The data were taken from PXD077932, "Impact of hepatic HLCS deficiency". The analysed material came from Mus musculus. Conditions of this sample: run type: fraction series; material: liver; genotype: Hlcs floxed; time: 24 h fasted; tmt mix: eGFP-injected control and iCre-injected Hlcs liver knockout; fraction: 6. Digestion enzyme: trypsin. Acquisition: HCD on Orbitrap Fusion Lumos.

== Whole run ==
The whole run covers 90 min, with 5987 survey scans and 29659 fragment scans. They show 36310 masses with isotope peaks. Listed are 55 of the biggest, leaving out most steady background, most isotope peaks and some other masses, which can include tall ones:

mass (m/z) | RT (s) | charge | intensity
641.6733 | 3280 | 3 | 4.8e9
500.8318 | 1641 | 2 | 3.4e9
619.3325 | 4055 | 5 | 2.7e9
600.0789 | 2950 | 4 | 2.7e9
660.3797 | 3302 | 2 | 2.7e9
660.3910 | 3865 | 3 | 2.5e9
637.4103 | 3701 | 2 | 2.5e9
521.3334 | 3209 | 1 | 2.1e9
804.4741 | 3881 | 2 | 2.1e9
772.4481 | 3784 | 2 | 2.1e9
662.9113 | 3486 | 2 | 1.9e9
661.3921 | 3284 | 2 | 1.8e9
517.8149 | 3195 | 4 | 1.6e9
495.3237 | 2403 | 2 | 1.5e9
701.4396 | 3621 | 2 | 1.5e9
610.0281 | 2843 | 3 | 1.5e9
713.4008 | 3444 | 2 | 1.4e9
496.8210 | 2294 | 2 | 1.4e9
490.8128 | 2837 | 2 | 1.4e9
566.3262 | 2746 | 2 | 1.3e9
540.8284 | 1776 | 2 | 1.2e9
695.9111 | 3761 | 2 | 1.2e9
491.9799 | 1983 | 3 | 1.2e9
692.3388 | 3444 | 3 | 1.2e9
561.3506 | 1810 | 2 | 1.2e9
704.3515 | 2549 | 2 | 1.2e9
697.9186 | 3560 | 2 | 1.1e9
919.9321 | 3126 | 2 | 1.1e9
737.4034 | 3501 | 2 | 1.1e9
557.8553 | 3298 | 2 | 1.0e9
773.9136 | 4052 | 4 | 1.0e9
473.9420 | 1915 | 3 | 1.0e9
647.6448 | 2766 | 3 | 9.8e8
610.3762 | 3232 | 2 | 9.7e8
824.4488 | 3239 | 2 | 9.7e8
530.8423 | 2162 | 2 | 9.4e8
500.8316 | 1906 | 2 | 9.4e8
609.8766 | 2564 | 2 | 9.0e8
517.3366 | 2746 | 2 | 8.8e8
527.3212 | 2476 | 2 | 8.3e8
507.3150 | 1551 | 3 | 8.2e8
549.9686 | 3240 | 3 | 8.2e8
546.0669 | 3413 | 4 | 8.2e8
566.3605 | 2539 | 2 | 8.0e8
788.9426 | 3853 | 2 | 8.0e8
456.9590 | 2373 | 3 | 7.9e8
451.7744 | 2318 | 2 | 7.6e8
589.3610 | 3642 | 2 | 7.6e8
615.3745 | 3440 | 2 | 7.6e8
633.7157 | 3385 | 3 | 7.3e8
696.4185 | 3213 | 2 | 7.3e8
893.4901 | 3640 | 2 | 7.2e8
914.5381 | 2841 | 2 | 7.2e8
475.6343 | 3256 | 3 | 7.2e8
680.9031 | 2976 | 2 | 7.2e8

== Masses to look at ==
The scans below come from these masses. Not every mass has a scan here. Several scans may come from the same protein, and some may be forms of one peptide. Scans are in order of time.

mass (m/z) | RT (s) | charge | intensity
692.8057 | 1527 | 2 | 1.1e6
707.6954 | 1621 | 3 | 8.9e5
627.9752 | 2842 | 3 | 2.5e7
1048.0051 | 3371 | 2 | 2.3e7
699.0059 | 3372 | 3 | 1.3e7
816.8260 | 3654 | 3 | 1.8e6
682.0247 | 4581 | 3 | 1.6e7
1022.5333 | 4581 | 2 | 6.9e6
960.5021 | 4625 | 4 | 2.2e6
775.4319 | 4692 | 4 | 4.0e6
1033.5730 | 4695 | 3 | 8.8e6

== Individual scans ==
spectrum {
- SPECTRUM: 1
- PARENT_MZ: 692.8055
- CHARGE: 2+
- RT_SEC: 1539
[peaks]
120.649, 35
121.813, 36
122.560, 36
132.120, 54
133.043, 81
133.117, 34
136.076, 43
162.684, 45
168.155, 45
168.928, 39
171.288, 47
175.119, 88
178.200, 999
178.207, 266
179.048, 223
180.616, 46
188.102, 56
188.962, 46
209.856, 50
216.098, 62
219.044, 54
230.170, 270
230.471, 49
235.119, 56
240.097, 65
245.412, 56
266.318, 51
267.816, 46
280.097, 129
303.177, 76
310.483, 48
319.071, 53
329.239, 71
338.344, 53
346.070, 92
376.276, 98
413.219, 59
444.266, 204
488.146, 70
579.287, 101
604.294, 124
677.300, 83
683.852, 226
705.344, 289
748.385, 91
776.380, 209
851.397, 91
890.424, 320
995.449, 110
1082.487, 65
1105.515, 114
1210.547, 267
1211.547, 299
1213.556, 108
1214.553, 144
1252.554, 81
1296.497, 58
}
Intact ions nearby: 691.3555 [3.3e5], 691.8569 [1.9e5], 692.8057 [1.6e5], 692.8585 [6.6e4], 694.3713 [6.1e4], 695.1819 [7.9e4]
Fragment matches: 179.05 is y1 | 280.10 is y2 | 329.24 is b1 | 444.27 is b2 | 604.29 is b3 | 705.34 is b4 | 776.38 is b5 | 890.42 is b6 | 1105.52 is b8 | 748.39 is a5 | 133.04 is Imm-C(cam) | 230.17 is cleaved tag
Ranking:
1) [TMT6plex]-VDC[Carbamidomethyl]TANTNTC[Carbamidomethyl] - secure
Protein: Protein disulfide-isomerase A3 (Pdia3, P27773)

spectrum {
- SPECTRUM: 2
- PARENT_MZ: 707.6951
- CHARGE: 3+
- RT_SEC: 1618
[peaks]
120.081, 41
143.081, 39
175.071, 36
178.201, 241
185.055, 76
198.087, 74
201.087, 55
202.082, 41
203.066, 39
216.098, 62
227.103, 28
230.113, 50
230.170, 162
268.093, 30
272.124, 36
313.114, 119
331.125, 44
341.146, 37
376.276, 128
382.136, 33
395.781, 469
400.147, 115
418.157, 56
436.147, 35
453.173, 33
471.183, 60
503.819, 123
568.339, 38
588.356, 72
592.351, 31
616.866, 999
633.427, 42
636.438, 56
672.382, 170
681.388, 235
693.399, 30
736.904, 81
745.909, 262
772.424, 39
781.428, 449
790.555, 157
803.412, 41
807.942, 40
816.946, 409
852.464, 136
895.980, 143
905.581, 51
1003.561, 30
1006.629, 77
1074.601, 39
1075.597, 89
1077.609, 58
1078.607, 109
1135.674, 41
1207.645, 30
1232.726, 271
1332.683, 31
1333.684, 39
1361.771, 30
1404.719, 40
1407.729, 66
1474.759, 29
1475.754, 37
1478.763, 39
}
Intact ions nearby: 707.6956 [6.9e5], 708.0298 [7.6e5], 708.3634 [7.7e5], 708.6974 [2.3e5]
Fragment matches: 376.28 is y1 | 790.56 is y3 | 395.78 is y3 2+ | 905.58 is y4 | 1006.63 is y5 | 503.82 is y5 2+ | 1135.67 is y6 | 568.34 is y6 2+ | 1232.73 is y7 | 616.87 is y7 2+ | 1361.77 is y8 | 681.39 is y8 2+ | 745.91 is y9 2+ | 781.43 is y10 2+ | 816.95 is y11 2+ | 852.46 is y12 2+ | 895.98 is y13 2+ | 203.07 is b2 | 331.13 is b3 | 418.16 is b4 | 672.38 is y8-H2O 2+ | 736.90 is y9-H2O 2+ | 772.42 is y10-H2O 2+ | 807.94 is y11-H2O 2+ | 185.06 is b2-H2O | 313.11 is b3-H2O | 400.15 is b4-H2O | 471.18 is b5-H2O | 175.07 is a2 | 143.08 is internal AA | 198.09 is internal SQ-H2O | 201.09 is internal AE | 216.10 is internal SQ | 227.10 is internal EP | 230.11 is internal SAA | 272.12 is internal AAE | 230.17 is cleaved tag
Ranking:
1) DSQSAAAEEPETDGK[TMT6plex]K[TMT6plex] - secure
Protein: Protein PRRC2A (Prrc2a, Q7TSC1)

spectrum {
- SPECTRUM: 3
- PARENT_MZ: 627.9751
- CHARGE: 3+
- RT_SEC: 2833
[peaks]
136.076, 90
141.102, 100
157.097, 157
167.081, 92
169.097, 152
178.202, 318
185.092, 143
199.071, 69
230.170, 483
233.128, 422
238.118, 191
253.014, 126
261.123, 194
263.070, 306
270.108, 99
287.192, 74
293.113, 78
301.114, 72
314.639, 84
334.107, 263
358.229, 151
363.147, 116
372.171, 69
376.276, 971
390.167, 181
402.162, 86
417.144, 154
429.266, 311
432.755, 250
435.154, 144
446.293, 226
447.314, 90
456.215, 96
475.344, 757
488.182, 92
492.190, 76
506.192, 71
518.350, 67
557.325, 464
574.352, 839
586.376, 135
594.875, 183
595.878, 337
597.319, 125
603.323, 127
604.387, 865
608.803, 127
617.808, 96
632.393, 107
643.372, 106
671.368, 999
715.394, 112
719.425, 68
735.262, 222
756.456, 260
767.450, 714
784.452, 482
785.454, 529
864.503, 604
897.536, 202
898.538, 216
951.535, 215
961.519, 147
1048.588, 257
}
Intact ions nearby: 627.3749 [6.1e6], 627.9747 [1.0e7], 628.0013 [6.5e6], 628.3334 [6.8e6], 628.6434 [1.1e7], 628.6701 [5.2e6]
Fragment matches: 376.28 is y1 | 475.34 is y2 | 604.39 is y3 | 767.45 is y4 | 864.50 is y5 | 432.76 is y5 2+ | 951.54 is y6 | 1048.59 is y7 | 263.07 is b2 | 334.11 is b3 | 435.15 is b4 | 506.19 is b5 | 735.26 is b7 | 586.38 is y3-H2O | 199.07 is b2-CH4SO | 270.11 is b3-CH4SO | 417.14 is b4-H2O | 488.18 is b5-H2O | 301.11 is internal AND | 390.17 is internal PYE | 402.16 is internal TAND | 136.08 is Imm-Y | 230.17 is cleaved tag
Ranking:
1) M[Oxidation]DATANDVPSPYEVK[TMT6plex] - secure
Protein: Protein disulfide-isomerase A3 (Pdia3, P27773)

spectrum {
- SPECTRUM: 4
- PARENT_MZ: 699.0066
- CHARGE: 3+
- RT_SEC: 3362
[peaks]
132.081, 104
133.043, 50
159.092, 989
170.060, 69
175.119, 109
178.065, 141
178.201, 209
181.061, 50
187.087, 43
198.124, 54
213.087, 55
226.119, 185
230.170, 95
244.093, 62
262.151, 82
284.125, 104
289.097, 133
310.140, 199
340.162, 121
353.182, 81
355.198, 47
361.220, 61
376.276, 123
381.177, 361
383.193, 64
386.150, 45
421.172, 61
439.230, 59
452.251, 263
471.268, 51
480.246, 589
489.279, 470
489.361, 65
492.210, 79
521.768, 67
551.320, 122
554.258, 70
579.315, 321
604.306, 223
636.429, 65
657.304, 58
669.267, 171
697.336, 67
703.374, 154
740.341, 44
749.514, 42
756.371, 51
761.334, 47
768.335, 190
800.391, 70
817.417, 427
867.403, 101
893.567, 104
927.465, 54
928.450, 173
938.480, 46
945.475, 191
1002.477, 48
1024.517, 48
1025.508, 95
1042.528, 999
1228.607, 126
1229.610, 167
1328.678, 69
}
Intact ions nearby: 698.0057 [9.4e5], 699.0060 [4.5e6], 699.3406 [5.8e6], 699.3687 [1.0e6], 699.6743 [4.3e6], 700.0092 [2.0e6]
Fragment matches: 175.12 is y1 | 262.15 is y2 | 361.22 is y3 | 489.28 is y4 | 604.31 is y5 | 703.37 is y6 | 817.42 is y7 | 945.48 is y8 | 1042.53 is y9 | 521.77 is y9 2+ | 1228.61 is y10 | 289.10 is b2 | 386.15 is b3 | 669.27 is b6 | 768.34 is b7 | 867.40 is b8 | 471.27 is y4-H2O | 800.39 is y7-NH3 | 927.47 is y8-H2O | 928.45 is y8-NH3 | 1024.52 is y9-H2O | 1025.51 is y9-NH3 | 133.04 is a1 | 740.34 is a7 | 198.12 is internal QP-CO | 213.09 is internal PD | 226.12 is internal QP | 244.09 is internal DQ | 284.13 is internal PDA | 310.14 is internal PPD | 340.16 is internal PQN | 381.18 is internal PPDA | 383.19 is internal PDAV | 439.23 is internal PQNV | 480.25 is internal PPDAV | 554.26 is internal PQNVD | 579.32 is internal PPDAVV | 159.09 is Imm-W | 1229.61 is y10 isotope
Ranking:
1) C[Carbamidomethyl]QPPDAVVWPQNVDQVSR - secure
Protein: Probable D-lactate dehydrogenase, mitochondrial (Ldhd, Q7TNG8)

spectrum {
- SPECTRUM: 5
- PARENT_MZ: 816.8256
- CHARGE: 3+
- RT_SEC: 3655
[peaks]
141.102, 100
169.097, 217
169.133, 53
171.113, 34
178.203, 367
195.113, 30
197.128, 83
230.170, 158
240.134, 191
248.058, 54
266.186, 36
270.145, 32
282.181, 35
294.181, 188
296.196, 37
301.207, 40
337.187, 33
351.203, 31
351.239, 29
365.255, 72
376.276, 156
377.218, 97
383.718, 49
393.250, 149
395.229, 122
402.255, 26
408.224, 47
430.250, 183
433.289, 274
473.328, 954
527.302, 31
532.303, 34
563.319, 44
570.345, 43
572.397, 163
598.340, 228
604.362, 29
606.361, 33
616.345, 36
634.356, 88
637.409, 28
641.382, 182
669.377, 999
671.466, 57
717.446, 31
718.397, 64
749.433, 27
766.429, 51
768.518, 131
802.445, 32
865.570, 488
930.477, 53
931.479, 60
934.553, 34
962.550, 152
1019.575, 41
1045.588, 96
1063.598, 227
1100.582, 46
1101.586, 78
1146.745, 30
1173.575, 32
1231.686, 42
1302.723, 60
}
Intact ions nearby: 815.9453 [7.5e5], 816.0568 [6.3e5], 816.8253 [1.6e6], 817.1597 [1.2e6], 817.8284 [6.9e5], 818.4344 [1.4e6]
Fragment matches: 376.28 is y1 | 473.33 is y2 | 572.40 is y3 | 671.47 is y4 | 768.52 is y5 | 865.57 is y6 | 433.29 is y6 2+ | 1146.75 is y9 | 301.21 is b1 | 430.25 is b2 | 527.30 is b3 | 598.34 is b4 | 669.38 is b5 | 766.43 is b6 | 962.55 is b8 | 1063.60 is b9 | 1231.69 is b11 | 1302.72 is b12 | 1045.59 is b9-H2O | 402.26 is a2 | 570.35 is a4 | 641.38 is a5 | 934.55 is a8 | 141.10 is internal PA-CO | 169.10 is internal PA | 169.13 is internal PV-CO | 195.11 is internal PP | 197.13 is internal PV | 240.13 is internal PAA | 270.15 is internal TPA | 282.18 is internal PAL | 294.18 is internal PPV | 296.20 is internal PVV | 337.19 is internal PAAP | 393.25 is internal PPVV | 395.23 is internal PPVT | 408.22 is internal PAAPA | 563.32 is internal PPVTPA | 230.17 is cleaved tag
Ranking:
1) [TMT6plex]-AEPAAPPVTPAAPALPPVVPK[TMT6plex] - secure
Protein: Protein PRRC2A (Prrc2a, Q7TSC1)
Likely also present: [TMT6plex]-DYPLPDVAHVTM[Oxidation]LSASQK[TMT6plex] (3+), giving 718.40 is b4 | 749.43 is y5 | 930.48 is b6 | 1100.58 is b8

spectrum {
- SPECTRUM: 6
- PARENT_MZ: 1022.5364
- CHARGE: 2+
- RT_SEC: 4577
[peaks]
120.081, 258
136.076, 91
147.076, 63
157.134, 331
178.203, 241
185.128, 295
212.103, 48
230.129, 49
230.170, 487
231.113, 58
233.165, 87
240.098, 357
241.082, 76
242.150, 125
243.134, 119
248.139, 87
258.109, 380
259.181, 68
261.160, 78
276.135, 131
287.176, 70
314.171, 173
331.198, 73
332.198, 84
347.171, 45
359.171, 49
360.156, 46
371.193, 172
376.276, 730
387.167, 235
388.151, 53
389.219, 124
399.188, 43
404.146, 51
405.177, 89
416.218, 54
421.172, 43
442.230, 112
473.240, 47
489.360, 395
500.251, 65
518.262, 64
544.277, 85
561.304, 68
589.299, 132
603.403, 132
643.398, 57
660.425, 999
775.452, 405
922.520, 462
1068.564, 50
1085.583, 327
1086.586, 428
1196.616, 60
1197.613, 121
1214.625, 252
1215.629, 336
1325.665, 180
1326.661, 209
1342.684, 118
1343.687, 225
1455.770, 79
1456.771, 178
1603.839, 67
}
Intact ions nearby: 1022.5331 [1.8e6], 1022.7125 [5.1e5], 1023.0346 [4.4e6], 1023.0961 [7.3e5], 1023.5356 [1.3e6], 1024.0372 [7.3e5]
Fragment matches: 376.28 is y1 | 489.36 is y2 | 603.40 is y3 | 660.43 is y4 | 775.45 is y5 | 922.52 is y6 | 1085.58 is y7 | 1214.63 is y8 | 1342.68 is y9 | 1455.77 is y10 | 185.13 is b2 | 314.17 is b3 | 442.23 is b4 | 589.30 is b5 | 643.40 is y4-NH3 | 1068.56 is y7-NH3 | 1196.62 is y8-H2O | 1325.67 is y9-NH3 | 157.13 is a2 | 561.30 is a5 | 233.17 is internal FL-CO | 240.10 is internal EQ-H2O | 242.15 is internal LQ | 243.13 is internal LE | 248.14 is internal QF-CO | 258.11 is internal EQ | 261.16 is internal FL | 276.14 is internal QF | 371.19 is internal LEQ | 387.17 is internal EQF-H2O | 389.22 is internal QFL | 405.18 is internal EQF | 421.17 is internal QEY | 518.26 is internal LEQF | 120.08 is Imm-F | 136.08 is Imm-Y | 230.17 is cleaved tag | 1086.59 is y7 isotope | 1215.63 is y8 isotope | 1326.66 is y9-NH3 isotope
Ranking:
1) ALEQFLQEYFDGNLK[TMT6plex] - secure
Protein: Protein disulfide-isomerase A3 (Pdia3, P27773)

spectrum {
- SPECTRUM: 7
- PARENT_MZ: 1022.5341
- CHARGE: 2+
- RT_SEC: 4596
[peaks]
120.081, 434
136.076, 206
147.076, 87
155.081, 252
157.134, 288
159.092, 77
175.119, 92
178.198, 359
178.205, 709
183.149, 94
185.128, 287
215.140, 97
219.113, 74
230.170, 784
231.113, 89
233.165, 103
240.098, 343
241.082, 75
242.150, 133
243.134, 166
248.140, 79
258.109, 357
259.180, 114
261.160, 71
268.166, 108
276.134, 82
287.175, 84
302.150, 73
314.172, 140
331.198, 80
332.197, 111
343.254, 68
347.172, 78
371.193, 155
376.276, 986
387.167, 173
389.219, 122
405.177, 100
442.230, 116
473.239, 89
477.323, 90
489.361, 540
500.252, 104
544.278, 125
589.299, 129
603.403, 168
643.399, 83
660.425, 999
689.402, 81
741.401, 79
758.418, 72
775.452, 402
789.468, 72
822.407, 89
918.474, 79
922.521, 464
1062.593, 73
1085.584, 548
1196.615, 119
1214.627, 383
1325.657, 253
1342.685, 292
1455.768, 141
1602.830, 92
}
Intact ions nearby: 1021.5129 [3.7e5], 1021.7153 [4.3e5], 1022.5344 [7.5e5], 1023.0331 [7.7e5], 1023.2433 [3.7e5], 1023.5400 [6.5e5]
The same precursor as scan 6 and at about the same time. The peaks in common include that scan's y3, y4, y5, y6, y7, y8, y9 and y10.
Fragment matches: 376.28 is y1 | 489.36 is y2 | 603.40 is y3 | 660.43 is y4 | 775.45 is y5 | 922.52 is y6 | 1085.58 is y7 | 1214.63 is y8 | 1342.69 is y9 | 1455.77 is y10 | 1602.83 is y11 | 185.13 is b2 | 314.17 is b3 | 442.23 is b4 | 589.30 is b5 | 643.40 is y4-NH3 | 1196.62 is y8-H2O | 1325.66 is y9-NH3 | 157.13 is a2 | 215.14 is internal LE-CO | 233.17 is internal FL-CO | 240.10 is internal EQ-H2O | 242.15 is internal LQ | 243.13 is internal LE | 248.14 is internal QF-CO | 258.11 is internal EQ | 261.16 is internal FL | 276.13 is internal QF | 371.19 is internal LEQ | 387.17 is internal EQF-H2O | 389.22 is internal QFL | 405.18 is internal EQF | 120.08 is Imm-F | 136.08 is Imm-Y | 230.17 is cleaved tag
Ranking:
1) ALEQFLQEYFDGNLK[TMT6plex] - secure
Protein: Protein disulfide-isomerase A3 (Pdia3, P27773)

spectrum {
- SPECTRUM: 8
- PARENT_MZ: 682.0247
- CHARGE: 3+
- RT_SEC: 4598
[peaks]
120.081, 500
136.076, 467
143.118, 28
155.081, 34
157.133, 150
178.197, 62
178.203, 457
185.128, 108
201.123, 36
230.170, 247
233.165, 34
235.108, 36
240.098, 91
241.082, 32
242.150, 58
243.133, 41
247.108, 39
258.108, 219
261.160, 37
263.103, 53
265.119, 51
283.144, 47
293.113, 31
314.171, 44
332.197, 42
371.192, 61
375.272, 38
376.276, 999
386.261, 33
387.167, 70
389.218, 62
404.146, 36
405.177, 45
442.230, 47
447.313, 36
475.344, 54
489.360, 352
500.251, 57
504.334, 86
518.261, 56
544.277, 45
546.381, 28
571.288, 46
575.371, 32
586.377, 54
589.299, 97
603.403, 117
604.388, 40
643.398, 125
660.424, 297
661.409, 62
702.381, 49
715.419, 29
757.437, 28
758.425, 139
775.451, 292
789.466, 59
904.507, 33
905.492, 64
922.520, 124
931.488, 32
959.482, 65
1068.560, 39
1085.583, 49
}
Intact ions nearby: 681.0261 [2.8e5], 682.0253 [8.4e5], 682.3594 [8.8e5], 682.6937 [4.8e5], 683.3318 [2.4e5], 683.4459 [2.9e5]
Same neutral mass as scan 7, in a different charge state and at about the same time. Recurring here: that scan's b5, y1, y2, y3, y4, y5, y6 and y7.
Fragment matches: 376.28 is y1 | 489.36 is y2 | 603.40 is y3 | 660.42 is y4 | 775.45 is y5 | 922.52 is y6 | 1085.58 is y7 | 185.13 is b2 | 314.17 is b3 | 442.23 is b4 | 589.30 is b5 | 702.38 is b6 | 959.48 is b8 | 586.38 is y3-NH3 | 643.40 is y4-NH3 | 757.44 is y5-H2O | 758.43 is y5-NH3 | 904.51 is y6-H2O | 905.49 is y6-NH3 | 1068.56 is y7-NH3 | 571.29 is b5-H2O | 157.13 is a2 | 931.49 is a8 | 233.17 is internal FL-CO | 235.11 is internal FD-CO | 240.10 is internal EQ-H2O | 242.15 is internal LQ | 243.13 is internal LE | 258.11 is internal EQ | 261.16 is internal FL | 263.10 is internal FD | 265.12 is internal EY-CO | 293.11 is internal EY | 371.19 is internal LEQ | 387.17 is internal EQF-H2O | 389.22 is internal QFL | 405.18 is internal EQF | 518.26 is internal LEQF | 120.08 is Imm-F | 136.08 is Imm-Y | 230.17 is cleaved tag
Ranking:
1) ALEQFLQEYFDGNLK[TMT6plex] - secure
Protein: Protein disulfide-isomerase A3 (Pdia3, P27773)

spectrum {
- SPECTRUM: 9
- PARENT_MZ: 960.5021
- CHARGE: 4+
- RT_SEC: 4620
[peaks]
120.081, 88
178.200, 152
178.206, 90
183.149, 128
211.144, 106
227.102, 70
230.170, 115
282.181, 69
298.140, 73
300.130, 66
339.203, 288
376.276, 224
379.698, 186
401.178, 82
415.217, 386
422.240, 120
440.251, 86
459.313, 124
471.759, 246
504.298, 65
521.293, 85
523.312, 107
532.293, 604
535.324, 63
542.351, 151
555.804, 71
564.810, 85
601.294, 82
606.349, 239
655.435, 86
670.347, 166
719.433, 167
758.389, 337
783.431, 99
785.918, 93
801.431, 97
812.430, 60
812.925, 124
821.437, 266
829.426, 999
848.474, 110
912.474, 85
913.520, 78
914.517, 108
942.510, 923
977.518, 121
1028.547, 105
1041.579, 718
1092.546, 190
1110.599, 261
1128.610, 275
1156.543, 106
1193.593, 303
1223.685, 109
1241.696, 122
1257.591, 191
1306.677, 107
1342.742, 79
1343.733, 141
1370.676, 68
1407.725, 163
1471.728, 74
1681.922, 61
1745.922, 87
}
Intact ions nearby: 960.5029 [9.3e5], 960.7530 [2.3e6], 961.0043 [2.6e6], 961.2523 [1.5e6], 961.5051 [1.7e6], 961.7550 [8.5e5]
Fragment matches: 376.28 is y1 | 523.31 is y2 | 670.35 is y3 | 783.43 is y4 | 912.47 is y5 | 1156.54 is y7 | 1257.59 is y8 | 1370.68 is y9 | 1471.73 is y10 | 532.29 is b3 | 758.39 is b5 | 829.43 is b6 | 942.51 is b7 | 1041.58 is b8 | 1128.61 is b9 | 1241.70 is b10 | 1342.74 is b11 | 459.31 is y2-CH4SO | 606.35 is y3-CH4SO | 719.43 is y4-CH4SO | 848.47 is y5-CH4SO | 977.52 is y6-CH4SO | 1092.55 is y7-CH4SO | 1193.59 is y8-CH4SO | 1306.68 is y9-CH4SO | 1407.73 is y10-CH4SO | 1745.92 is y13-CH4SO | 1110.60 is b9-H2O | 1223.69 is b10-H2O | 504.30 is a3 | 801.43 is a6 | 914.52 is a7 | 183.15 is internal PL-CO | 211.14 is internal PL | 227.10 is internal PE | 282.18 is internal APL | 298.14 is internal PEA | 300.13 is internal NNA | 339.20 is internal PLQ | 401.18 is internal TNNA | 440.25 is internal PLQT | 120.08 is Imm-F | 230.17 is cleaved tag
Ranking:
1) [TMT6plex]-SSQPEALVSLTNNAVAFAPLQTLTDEEIM[Oxidation]M[Oxidation]K[TMT6plex] - secure
Protein: Short/branched chain specific acyl-CoA dehydrogenase, mitochondrial (Acadsb, Q9DBL1)

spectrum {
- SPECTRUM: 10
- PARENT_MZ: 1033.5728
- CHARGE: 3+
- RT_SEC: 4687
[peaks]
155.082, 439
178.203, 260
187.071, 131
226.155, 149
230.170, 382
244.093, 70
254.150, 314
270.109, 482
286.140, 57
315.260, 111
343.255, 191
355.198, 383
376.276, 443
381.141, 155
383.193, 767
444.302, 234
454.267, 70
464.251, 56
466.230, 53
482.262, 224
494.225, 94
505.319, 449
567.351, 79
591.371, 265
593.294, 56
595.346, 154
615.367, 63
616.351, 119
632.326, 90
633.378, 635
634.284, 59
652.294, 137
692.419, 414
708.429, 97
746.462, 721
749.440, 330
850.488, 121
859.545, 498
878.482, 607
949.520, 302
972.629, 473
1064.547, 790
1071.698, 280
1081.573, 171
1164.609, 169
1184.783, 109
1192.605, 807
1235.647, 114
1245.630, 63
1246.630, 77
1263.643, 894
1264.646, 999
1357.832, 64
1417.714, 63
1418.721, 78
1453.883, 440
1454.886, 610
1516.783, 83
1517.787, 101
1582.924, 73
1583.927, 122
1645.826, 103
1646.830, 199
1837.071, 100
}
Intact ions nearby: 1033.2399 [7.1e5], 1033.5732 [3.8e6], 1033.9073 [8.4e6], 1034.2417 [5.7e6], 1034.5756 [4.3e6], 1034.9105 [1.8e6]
Fragment matches: 376.28 is y1 | 505.32 is y2 | 633.38 is y3 | 746.46 is y4 | 859.55 is y5 | 972.63 is y6 | 1071.70 is y7 | 1184.78 is y8 | 1453.88 is y11 | 1582.92 is y12 | 343.26 is b1 | 444.30 is b2 | 591.37 is b3 | 692.42 is b4 | 749.44 is b5 | 878.48 is b6 | 949.52 is b7 | 1064.55 is b8 | 1192.61 is b9 | 1263.64 is b10 | 1417.71 is b12 | 1516.78 is b13 | 1645.83 is b14 | 615.37 is y3-H2O | 616.35 is y3-NH3 | 1245.63 is b10-H2O | 315.26 is a1 | 850.49 is a6 | 1164.61 is a9 | 1235.65 is a10 | 155.08 is internal PG | 187.07 is internal GE | 244.09 is internal DQ | 254.15 is internal PGV | 270.11 is internal PGD | 286.14 is internal GVE | 383.19 is internal PGVE | 482.26 is internal PGDIV | 595.35 is internal PGDIVL | 230.17 is cleaved tag | 1246.63 is b10-H2O isotope | 1264.65 is b10 isotope | 1418.72 is b12 isotope | 1454.89 is y11 isotope | 1517.79 is b13 isotope | 1583.93 is y12 isotope | 1646.83 is b14 isotope
Ranking:
1) [TMT6plex]-ITFTGEADQAPGVEPGDIVLLLQEK[TMT6plex] - secure
Protein: DnaJ homolog subfamily A member 2 (Dnaja2, Q9QYJ0)

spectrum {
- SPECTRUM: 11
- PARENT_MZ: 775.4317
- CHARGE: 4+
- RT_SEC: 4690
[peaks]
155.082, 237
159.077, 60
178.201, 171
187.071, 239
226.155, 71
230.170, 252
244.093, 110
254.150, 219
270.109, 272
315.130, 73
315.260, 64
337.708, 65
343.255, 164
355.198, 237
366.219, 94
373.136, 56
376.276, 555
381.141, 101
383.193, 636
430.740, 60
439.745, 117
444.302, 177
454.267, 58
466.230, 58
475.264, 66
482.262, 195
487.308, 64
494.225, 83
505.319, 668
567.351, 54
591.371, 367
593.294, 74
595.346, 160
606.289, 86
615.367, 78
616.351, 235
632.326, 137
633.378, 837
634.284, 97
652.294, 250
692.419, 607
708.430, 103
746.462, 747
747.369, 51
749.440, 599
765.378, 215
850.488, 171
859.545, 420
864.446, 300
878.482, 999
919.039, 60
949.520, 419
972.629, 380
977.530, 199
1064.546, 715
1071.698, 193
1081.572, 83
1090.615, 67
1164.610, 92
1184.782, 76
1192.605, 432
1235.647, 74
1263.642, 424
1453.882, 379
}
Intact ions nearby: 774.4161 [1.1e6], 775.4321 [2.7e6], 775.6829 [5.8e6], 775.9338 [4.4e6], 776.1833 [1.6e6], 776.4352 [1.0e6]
The same neutral mass as scan 10, in a different charge state and at about the same time. Recurring here: that scan's y2, y3, y4, y5, y6, y7, y8 and y11.
Fragment matches: 376.28 is y1 | 505.32 is y2 | 633.38 is y3 | 746.46 is y4 | 859.55 is y5 | 972.63 is y6 | 1071.70 is y7 | 1184.78 is y8 | 1453.88 is y11 | 343.26 is b1 | 444.30 is b2 | 591.37 is b3 | 692.42 is b4 | 749.44 is b5 | 878.48 is b6 | 949.52 is b7 | 1064.55 is b8 | 1192.61 is b9 | 1263.64 is b10 | 487.31 is y2-H2O | 615.37 is y3-H2O | 616.35 is y3-NH3 | 315.26 is a1 | 850.49 is a6 | 1164.61 is a9 | 1235.65 is a10 | 155.08 is internal PG | 159.08 is internal TG | 187.07 is internal GE | 244.09 is internal DQ | 254.15 is internal PGV | 270.11 is internal PGD | 315.13 is internal ADQ | 373.14 is internal GEAD | 383.19 is internal PGVE | 482.26 is internal PGDIV | 595.35 is internal PGDIVL | 230.17 is cleaved tag
Ranking:
1) [TMT6plex]-ITFTGEADQAPGVEPGDIVLLLQEK[TMT6plex] - secure
Protein: DnaJ homolog subfamily A member 2 (Dnaja2, Q9QYJ0)

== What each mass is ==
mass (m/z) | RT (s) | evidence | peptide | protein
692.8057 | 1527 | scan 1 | [TMT6plex]-VDC[Carbamidomethyl]TANTNTC[Carbamidomethyl] | Pdia3
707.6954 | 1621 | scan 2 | DSQSAAAEEPETDGK[TMT6plex]K[TMT6plex] | Prrc2a
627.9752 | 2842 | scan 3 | M[Oxidation]DATANDVPSPYEVK[TMT6plex] | Pdia3
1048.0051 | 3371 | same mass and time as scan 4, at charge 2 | C[Carbamidomethyl]QPPDAVVWPQNVDQVSR | Ldhd
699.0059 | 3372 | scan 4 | C[Carbamidomethyl]QPPDAVVWPQNVDQVSR | Ldhd
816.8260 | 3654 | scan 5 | [TMT6plex]-AEPAAPPVTPAAPALPPVVPK[TMT6plex] | Prrc2a
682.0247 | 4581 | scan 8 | ALEQFLQEYFDGNLK[TMT6plex] | Pdia3
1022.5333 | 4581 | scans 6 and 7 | ALEQFLQEYFDGNLK[TMT6plex] | Pdia3
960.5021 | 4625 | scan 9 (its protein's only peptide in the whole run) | [TMT6plex]-SSQPEALVSLTNNAVAFAPLQTLTDEEIM[Oxidation]M[Oxidation]K[TMT6plex] | Acadsb (rests on one peptide)
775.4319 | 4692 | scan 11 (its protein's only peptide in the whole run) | [TMT6plex]-ITFTGEADQAPGVEPGDIVLLLQEK[TMT6plex] | Dnaja2 (rests on one peptide)
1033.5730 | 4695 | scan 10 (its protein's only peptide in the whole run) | [TMT6plex]-ITFTGEADQAPGVEPGDIVLLLQEK[TMT6plex] | Dnaja2 (rests on one peptide)

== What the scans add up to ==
- Scans 1, 3, 6, 7 and 8: 3 peptides of Protein disulfide-isomerase A3 (Pdia3, P27773). These scans cover residues 83-92, 348-362 and 434-448 of its 505 residues.
- Scans 2 and 5: 2 peptides of Protein PRRC2A (Prrc2a, Q7TSC1). These scans cover residues 360-375 and 504-524 of its 2158 residues.